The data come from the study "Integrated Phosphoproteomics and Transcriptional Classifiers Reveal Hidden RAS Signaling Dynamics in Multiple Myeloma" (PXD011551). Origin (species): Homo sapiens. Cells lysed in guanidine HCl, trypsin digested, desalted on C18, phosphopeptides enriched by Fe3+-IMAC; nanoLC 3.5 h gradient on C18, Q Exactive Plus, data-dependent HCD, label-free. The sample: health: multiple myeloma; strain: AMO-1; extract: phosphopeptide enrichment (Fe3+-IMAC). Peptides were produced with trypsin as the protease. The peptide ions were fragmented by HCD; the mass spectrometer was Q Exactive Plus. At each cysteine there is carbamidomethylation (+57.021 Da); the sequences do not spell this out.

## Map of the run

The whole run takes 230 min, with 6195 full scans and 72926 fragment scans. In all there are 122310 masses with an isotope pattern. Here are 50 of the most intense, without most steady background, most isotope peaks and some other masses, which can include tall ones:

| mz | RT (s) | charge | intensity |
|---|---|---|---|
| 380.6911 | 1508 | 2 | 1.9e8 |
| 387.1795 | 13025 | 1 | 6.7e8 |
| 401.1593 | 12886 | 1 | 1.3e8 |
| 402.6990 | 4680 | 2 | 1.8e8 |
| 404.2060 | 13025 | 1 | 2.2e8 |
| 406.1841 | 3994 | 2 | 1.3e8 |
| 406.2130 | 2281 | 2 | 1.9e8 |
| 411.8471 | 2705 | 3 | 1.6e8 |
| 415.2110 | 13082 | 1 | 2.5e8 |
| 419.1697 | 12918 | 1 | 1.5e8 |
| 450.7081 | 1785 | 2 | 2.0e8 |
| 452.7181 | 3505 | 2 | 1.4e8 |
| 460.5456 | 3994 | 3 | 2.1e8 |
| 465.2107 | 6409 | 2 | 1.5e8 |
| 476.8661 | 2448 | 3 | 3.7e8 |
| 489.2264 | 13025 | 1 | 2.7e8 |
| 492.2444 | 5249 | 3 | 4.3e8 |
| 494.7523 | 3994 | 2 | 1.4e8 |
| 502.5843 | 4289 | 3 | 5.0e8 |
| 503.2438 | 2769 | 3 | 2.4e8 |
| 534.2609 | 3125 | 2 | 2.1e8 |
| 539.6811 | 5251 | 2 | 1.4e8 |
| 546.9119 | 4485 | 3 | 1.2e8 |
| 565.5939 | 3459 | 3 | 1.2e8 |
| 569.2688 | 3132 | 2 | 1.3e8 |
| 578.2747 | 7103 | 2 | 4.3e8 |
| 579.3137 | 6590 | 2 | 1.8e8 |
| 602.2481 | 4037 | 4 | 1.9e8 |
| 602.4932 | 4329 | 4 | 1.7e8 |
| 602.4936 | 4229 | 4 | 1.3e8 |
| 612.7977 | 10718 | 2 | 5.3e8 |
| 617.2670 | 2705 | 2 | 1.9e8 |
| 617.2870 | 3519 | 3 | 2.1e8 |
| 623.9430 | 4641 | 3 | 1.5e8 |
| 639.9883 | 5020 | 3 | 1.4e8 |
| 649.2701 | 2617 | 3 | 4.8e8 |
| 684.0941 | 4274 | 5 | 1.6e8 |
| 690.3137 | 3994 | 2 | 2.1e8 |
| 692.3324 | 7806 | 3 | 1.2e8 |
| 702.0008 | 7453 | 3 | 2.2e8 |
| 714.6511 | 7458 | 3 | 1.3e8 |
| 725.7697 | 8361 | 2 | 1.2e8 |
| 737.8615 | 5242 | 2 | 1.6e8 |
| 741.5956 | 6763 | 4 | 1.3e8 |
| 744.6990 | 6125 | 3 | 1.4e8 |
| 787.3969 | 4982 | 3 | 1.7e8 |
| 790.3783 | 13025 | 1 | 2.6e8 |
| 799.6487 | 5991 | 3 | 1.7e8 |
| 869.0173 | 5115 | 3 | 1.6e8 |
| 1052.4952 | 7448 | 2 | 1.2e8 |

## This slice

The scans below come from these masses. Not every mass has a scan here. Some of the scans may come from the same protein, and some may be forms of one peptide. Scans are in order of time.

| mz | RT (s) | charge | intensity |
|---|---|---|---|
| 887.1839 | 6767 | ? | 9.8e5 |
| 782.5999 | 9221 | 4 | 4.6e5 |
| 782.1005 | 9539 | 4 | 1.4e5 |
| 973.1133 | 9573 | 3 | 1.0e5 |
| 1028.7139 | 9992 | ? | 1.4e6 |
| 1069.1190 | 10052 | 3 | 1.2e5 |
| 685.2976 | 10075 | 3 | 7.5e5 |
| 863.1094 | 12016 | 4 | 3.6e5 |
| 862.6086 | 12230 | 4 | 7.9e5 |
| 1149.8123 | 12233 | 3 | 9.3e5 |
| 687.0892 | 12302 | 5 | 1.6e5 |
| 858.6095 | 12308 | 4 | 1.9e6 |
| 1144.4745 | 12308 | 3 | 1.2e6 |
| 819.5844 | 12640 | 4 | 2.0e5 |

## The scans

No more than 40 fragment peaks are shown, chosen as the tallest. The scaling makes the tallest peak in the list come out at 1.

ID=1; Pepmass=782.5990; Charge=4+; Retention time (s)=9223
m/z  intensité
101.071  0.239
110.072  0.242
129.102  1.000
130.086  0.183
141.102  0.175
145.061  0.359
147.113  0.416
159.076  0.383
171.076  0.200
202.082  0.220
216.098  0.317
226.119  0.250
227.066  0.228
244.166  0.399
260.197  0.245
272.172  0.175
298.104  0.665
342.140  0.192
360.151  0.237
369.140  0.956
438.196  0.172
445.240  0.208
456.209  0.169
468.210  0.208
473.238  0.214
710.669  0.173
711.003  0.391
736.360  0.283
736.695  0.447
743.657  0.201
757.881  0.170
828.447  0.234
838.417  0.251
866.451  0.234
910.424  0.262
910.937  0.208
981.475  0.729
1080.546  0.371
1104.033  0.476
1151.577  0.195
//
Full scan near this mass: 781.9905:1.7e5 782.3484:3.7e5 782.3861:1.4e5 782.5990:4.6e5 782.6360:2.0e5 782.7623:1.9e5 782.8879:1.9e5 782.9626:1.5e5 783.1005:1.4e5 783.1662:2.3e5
Fragment assignments: 147.113: y1 +K, 838.417: y13²⁺, 159.076: b2 +TG, 360.151: b4 +SN, 473.238: b5 +I, 129.102: y1-H2O, 130.086: y1-NH3, 342.140: b4-H2O, 456.209: b5-NH3, 445.240: a5, 101.071: immonium Q, 110.072: immonium H
Top candidate: TGSNISGAS(+79.97)SDIS(+79.97)LDEQYKHQLEETKK as its M+2 isotope
Confidence: very low
Also possible: TGSNISGASS(+79.97)DIS(+79.97)LDEQYKHQLEETKK as its M+2 isotope (very low); TGSNISGAS(+79.97)S(+79.97)DISLDEQYKHQLEETKK as its M+2 isotope (very low)

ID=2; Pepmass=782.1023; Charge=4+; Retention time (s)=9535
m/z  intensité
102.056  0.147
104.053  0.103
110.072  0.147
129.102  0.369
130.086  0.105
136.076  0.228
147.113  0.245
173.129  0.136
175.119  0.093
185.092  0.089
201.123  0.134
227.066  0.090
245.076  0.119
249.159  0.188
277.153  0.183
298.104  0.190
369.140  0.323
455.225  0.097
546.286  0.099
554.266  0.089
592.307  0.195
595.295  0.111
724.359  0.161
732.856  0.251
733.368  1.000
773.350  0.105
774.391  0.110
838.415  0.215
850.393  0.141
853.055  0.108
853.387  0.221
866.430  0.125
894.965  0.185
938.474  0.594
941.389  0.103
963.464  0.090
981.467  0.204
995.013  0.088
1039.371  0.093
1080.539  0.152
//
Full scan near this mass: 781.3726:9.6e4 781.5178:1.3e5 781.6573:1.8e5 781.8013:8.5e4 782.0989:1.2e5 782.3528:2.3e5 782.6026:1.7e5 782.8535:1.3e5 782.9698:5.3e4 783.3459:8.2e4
Fragment assignments: 147.113: y1 +K, 838.415: y13²⁺, 894.965: y14²⁺ +L, 938.474: y15²⁺ +S, 995.013: y16²⁺ +I, 129.102: y1-H2O, 130.086: y1-NH3, 455.225: b5-H3PO4, 1039.371: b11-H3PO4, 102.056: immonium E, 110.072: immonium H, 136.076: immonium Y
Top candidate: TGS(+79.97)NISGAS(+79.97)SDISLDEQYKHQLEETKK
Confidence: very low
Also possible: TGS(+79.97)NIS(+79.97)GASSDISLDEQYKHQLEETKK (very low); TGS(+79.97)NISGASS(+79.97)DISLDEQYKHQLEETKK (very low); T(+79.97)GSNIS(+79.97)GASSDISLDEQYKHQLEETKK (very low)

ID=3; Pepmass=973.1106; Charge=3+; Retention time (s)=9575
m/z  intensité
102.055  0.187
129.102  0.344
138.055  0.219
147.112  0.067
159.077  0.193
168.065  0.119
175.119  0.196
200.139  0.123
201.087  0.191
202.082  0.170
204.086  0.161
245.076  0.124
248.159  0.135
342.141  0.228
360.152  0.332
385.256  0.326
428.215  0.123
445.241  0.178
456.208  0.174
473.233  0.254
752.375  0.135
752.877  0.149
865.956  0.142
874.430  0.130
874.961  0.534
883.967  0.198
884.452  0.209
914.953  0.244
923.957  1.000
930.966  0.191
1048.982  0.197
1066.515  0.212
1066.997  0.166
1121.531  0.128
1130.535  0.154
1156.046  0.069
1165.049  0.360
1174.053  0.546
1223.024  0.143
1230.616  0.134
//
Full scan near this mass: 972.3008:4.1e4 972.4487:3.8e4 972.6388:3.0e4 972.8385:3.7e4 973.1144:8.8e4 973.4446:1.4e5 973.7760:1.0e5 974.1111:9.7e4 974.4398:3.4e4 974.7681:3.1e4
Fragment assignments: 147.112: y1 +K, 248.159: y2 +T, 884.452: y7, 874.430: y14²⁺, 930.966: y15²⁺ +I, 1223.024: y21²⁺, 159.077: b2 +TG, 360.152: b4 +SN, 473.233: b5 +I, 129.102: y1-H2O, 1066.515: y18-H3PO4²⁺, 1130.535: y20-H3PO4²⁺, 1174.053: y21-H3PO4²⁺, 1230.616: y22-H3PO4²⁺, 342.141: b4-H2O, 456.208: b5-NH3, 445.241: a5, 102.055: immonium E
Top candidate: TGSNISGAS(+79.97)SDISLDEQYKHQLEETK
Confidence: low
Also possible: TGSNISGASS(+79.97)DISLDEQYKHQLEETK (low)

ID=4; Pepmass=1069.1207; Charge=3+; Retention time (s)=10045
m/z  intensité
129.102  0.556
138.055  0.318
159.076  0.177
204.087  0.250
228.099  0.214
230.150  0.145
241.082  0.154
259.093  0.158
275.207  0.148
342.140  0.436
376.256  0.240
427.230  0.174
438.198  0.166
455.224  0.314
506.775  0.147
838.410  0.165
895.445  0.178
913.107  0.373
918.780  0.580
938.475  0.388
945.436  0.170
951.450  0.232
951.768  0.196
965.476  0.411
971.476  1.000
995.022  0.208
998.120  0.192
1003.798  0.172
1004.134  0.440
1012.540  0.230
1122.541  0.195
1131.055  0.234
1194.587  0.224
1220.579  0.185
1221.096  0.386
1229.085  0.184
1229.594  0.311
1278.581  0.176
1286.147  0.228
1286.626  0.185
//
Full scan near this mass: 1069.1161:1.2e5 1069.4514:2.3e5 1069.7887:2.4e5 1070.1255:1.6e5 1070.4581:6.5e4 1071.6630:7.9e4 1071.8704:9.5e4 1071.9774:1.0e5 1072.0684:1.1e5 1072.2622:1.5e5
Fragment assignments: 275.207: y2 +KK, 376.256: y3 +T, 1012.540: y8, 506.775: y8²⁺, 838.410: y13²⁺, 938.475: y15²⁺ +SL, 995.022: y16²⁺ +I, 159.076: b2 +TG, 129.102: y1-H2O, 1194.587: y21-H3PO4²⁺, 228.099: b3-H3PO4, 342.140: b4-H3PO4, 455.224: b5-H3PO4
Top candidate: TGS(+79.97)NIS(+79.97)GAS(+79.97)SDISLDEQYKHQLEETKK
Confidence: low
Also possible: TGS(+79.97)NIS(+79.97)GASS(+79.97)DISLDEQYKHQLEETKK (very low); TGS(+79.97)NISGAS(+79.97)S(+79.97)DISLDEQYKHQLEETKK (very low)

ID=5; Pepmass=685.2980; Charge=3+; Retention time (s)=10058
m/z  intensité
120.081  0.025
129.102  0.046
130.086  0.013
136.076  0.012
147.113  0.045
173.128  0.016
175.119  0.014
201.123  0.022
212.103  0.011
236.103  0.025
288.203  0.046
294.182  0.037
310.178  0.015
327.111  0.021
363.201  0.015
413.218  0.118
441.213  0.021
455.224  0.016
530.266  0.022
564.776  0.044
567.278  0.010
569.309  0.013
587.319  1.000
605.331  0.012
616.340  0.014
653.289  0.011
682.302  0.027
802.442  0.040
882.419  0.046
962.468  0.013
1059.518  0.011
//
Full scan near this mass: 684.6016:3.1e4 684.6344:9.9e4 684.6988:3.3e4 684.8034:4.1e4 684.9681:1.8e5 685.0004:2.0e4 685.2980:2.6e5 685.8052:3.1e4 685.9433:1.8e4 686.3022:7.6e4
Fragment assignments: 147.113: y1 +K, 310.178: y2 +Y, 567.278: y4 +EQ, 682.302: y5 +D, 882.419: y7 +SL, 129.102: y1-H2O, 130.086: y1-NH3, 455.224: b5-H3PO4, 136.076: immonium Y
Top candidate: TGS(+79.97)NISGASSDISLDEQYK as its M+2 isotope
Confidence: very low
Also possible: TGSNISGAS(+79.97)SDISLDEQYK as its M+2 isotope (very low); TGSNISGASS(+79.97)DISLDEQYK as its M+2 isotope (very low); T(+79.97)GSNISGASSDISLDEQYK as its M+2 isotope (very low)

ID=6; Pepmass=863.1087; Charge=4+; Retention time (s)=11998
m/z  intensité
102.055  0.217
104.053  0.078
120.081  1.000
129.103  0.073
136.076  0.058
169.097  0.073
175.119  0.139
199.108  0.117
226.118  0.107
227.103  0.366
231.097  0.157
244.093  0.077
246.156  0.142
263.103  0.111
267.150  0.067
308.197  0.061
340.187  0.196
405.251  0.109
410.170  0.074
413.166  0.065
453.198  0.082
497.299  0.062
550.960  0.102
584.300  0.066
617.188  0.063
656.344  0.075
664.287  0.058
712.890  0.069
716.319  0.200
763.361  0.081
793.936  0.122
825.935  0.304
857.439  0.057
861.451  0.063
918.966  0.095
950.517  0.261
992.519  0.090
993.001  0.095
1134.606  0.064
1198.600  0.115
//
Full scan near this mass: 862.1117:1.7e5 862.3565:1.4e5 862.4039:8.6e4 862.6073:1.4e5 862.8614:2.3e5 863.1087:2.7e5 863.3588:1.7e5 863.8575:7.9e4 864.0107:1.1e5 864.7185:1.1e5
Fragment assignments: 175.119: y1 +R, 497.299: y4 +GHK, 950.517: y8, 1198.600: y10 +TM(+15.99), 656.344: y11²⁺ +I, 712.890: y12²⁺ +I, 825.935: y14²⁺ +PE, 550.960: y14³⁺, 861.451: y15²⁺ +A, 918.966: y16²⁺ +D, 1134.606: y10-CH4SO, 793.936: y14-CH4SO²⁺, 617.188: b6-H3PO4, 169.097: internal AP, 199.108: internal PE-CO, 227.103: internal PE, 244.093: internal EN, 263.103: internal FD, 340.187: internal PEI, 410.170: internal FFD, 413.166: internal DAPE, 102.055: immonium E, 104.053: immonium M, 120.081: immonium F
Top candidate: GDMS(+79.97)DEDDENEFFDAPEIITM(+15.99)PENLGHKR as its M+2 isotope
Confidence: high

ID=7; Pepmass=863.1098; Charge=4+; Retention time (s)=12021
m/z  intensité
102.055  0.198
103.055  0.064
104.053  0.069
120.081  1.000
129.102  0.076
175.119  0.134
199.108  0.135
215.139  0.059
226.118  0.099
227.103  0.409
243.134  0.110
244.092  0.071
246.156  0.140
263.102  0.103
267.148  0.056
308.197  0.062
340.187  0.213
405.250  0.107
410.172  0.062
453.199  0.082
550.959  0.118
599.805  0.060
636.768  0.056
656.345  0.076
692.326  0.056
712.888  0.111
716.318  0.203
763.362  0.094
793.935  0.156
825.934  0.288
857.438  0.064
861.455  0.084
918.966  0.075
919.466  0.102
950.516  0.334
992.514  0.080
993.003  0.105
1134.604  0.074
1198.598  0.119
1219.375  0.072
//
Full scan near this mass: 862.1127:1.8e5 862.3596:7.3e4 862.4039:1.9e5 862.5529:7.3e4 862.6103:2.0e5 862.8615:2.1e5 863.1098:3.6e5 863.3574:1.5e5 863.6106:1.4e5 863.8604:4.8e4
Fragment assignments: 175.119: y1 +R, 950.516: y8, 1198.598: y10 +TM(+15.99), 599.805: y10²⁺, 656.345: y11²⁺ +I, 712.888: y12²⁺ +I, 825.934: y14²⁺ +PE, 550.959: y14³⁺, 861.455: y15²⁺ +A, 918.966: y16²⁺ +D, 1134.604: y10-CH4SO, 793.935: y14-CH4SO²⁺, 1219.375: b11-H3PO4, 199.108: internal PE-CO, 215.139: internal IT, 227.103: internal PE, 243.134: internal EI, 244.092: internal EN, 263.102: internal FD, 340.187: internal PEI, 410.172: internal FFD, 102.055: immonium E, 104.053: immonium M, 120.081: immonium F, 919.466: y16²⁺ iso1
Top candidate: GDMS(+79.97)DEDDENEFFDAPEIITM(+15.99)PENLGHKR as its M+2 isotope
Confidence: high

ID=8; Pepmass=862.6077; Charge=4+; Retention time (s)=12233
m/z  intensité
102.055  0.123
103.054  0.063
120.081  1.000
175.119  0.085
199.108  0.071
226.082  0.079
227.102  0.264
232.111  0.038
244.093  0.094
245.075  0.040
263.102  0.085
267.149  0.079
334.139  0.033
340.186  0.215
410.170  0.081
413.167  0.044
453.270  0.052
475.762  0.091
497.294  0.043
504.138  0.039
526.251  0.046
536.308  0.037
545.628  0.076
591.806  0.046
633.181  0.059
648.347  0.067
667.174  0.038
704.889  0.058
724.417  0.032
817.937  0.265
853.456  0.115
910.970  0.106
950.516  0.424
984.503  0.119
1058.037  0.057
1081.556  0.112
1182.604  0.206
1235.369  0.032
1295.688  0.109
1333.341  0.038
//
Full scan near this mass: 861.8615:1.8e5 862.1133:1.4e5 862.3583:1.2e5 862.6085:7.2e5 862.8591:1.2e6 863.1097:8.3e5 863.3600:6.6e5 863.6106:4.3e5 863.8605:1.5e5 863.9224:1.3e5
Fragment assignments: 175.119: y1 +R, 497.294: y4 +GHK, 724.417: y6 +NL, 853.456: y7 +E, 950.516: y8 +P, 475.762: y8²⁺, 1081.556: y9 +M, 1182.604: y10 +T, 591.806: y10²⁺, 1295.688: y11 +I, 648.347: y11²⁺, 704.889: y12²⁺ +I, 817.937: y14²⁺ +PE, 545.628: y14³⁺, 910.970: y16²⁺ +DA, 984.503: y17²⁺ +F, 1058.037: y18²⁺ +F, 1333.341: b11, 504.138: b5-H3PO4, 633.181: b6-H3PO4, 1235.369: b11-H3PO4, 199.108: internal PE-CO, 226.082: internal EN-H2O, 227.102: internal PE, 244.093: internal EN, 245.075: internal DE, 263.102: internal FD, 334.139: internal FDA, 340.186: internal PEI, 410.170: internal FFD, 413.167: internal DAPE, 453.270: internal PEII, 102.055: immonium E, 120.081: immonium F
Top candidate: GDM(+15.99)S(+79.97)DEDDENEFFDAPEIITMPENLGHKR
Confidence: very high

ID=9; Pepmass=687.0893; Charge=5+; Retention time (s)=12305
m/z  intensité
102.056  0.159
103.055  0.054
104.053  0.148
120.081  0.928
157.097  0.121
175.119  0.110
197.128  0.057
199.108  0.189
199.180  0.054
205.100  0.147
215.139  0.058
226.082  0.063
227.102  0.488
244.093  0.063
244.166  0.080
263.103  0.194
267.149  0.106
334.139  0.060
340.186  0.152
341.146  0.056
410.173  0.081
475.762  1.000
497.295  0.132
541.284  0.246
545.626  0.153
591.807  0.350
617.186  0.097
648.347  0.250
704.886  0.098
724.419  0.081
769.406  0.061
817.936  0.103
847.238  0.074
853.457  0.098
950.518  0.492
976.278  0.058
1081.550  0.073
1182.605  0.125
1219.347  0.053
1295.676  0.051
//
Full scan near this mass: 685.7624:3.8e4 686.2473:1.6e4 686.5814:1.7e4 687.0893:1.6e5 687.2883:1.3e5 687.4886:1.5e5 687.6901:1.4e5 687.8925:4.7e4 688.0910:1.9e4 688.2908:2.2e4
Relative to scan 8, the neutral mass is about 15.99 Da lighter. Shared peaks include scan 8's y9, y10, y10²⁺, y11, y11²⁺, y12²⁺, y14²⁺ and y14³⁺.
Fragment assignments: 175.119: y1 +R, 497.295: y4 +GHK, 724.419: y6 +NL, 853.457: y7 +E, 950.518: y8 +P, 475.762: y8²⁺, 1081.550: y9 +M, 541.284: y9²⁺, 1182.605: y10 +T, 591.807: y10²⁺, 1295.676: y11 +I, 648.347: y11²⁺, 704.886: y12²⁺ +I, 769.406: y13²⁺ +E, 817.936: y14²⁺ +P, 545.626: y14³⁺, 617.186: b6-H3PO4, 847.238: b8-H3PO4, 976.278: b9-H3PO4, 197.128: internal IT-H2O, 199.108: internal PE-CO, 215.139: internal IT, 226.082: internal EN-H2O, 227.102: internal PE, 244.093: internal EN, 263.103: internal FD, 334.139: internal FDA, 340.186: internal PEI, 341.146: internal PEN, 410.173: internal FFD, 102.056: immonium E, 104.053: immonium M, 120.081: immonium F
Top candidate: GDMS(+79.97)DEDDENEFFDAPEIITMPENLGHKR
Confidence: very high

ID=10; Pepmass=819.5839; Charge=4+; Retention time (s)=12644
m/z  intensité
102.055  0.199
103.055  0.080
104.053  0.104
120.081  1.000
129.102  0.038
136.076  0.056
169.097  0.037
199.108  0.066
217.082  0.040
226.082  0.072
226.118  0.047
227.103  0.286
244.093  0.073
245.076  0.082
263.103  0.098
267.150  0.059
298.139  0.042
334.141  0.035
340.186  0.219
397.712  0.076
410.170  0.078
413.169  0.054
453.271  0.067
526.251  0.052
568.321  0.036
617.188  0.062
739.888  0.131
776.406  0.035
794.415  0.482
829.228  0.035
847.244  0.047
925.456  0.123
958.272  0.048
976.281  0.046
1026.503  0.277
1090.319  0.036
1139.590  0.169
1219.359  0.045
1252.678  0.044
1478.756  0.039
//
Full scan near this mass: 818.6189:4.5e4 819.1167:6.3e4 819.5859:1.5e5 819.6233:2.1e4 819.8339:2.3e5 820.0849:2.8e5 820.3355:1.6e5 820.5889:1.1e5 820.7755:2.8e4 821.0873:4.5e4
Relative to scan 9, this peptide measures about 156.10 Da lighter. Shifted by that mass, divided by the ion's charge: scan 9's y6 to 568.321 (y5 here), y8 to 794.415 (y7 here), y8²⁺ to 397.712 (y7²⁺ here), y9 to 925.456 (y8 here), y10 to 1026.503 (y9 here).
Fragment assignments: 568.321: y5, 794.415: y7 +PE, 397.712: y7²⁺, 925.456: y8 +M, 1026.503: y9 +T, 1139.590: y10 +I, 1252.678: y11 +I, 1478.756: y13 +PE, 739.888: y13²⁺, 129.102: y1-H2O, 776.406: y7-H2O, 617.188: b6-H3PO4, 847.244: b8-H3PO4, 976.281: b9-H3PO4, 1090.319: b10-H3PO4, 1219.359: b11-H3PO4, 169.097: internal AP, 199.108: internal PE-CO, 217.082: internal DE-CO, 226.082: internal EN-H2O, 227.103: internal PE, 244.093: internal EN, 245.076: internal DE, 263.103: internal FD, 298.139: internal APE, 334.141: internal FDA, 340.186: internal PEI, 410.170: internal FFD, 413.169: internal DAPE, 453.271: internal PEII, 102.055: immonium E, 104.053: immonium M, 120.081: immonium F
Top candidate: GDMS(+79.97)DEDDENEFFDAPEIITMPENLGHK
Confidence: high

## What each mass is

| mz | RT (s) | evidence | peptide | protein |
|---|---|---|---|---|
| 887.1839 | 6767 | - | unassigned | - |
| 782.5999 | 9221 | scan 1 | TGSNISGAS(+79.97)SDIS(+79.97)LDEQYKHQLEETKK as its M+2 isotope (only a guess) | OSBP, if the peptide is right |
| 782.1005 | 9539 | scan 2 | TGS(+79.97)NISGAS(+79.97)SDISLDEQYKHQLEETKK (only a guess) | OSBP, if the peptide is right |
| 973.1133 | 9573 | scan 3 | TGSNISGAS(+79.97)SDISLDEQYKHQLEETK (site uncertain) | OSBP |
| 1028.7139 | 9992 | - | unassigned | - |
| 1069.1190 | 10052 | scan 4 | TGS(+79.97)NIS(+79.97)GAS(+79.97)SDISLDEQYKHQLEETKK (only a guess) | OSBP, if the peptide is right |
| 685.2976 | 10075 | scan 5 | TGS(+79.97)NISGASSDISLDEQYK as its M+2 isotope (only a guess) | OSBP, if the peptide is right |
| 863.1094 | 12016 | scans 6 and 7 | GDMS(+79.97)DEDDENEFFDAPEIITM(+15.99)PENLGHKR as its M+2 isotope | OSBP |
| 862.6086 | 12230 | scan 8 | GDM(+15.99)S(+79.97)DEDDENEFFDAPEIITMPENLGHKR | OSBP |
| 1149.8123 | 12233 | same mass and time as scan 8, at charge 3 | GDM(+15.99)S(+79.97)DEDDENEFFDAPEIITMPENLGHKR | OSBP |
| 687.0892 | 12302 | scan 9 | GDMS(+79.97)DEDDENEFFDAPEIITMPENLGHKR | OSBP |
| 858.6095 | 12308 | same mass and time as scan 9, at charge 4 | GDMS(+79.97)DEDDENEFFDAPEIITMPENLGHKR | OSBP |
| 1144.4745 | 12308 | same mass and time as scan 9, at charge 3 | GDMS(+79.97)DEDDENEFFDAPEIITMPENLGHKR | OSBP |
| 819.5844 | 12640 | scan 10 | GDMS(+79.97)DEDDENEFFDAPEIITMPENLGHK | OSBP |

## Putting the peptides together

- Scans 3, 6, 7, 8, 9 and 10: 3 peptides of Oxysterol-binding protein 1 (OSBP, P22059). These scans cover residues 348-402 of its 807 residues. Scans 1, 2, 4 and 5 may belong here too.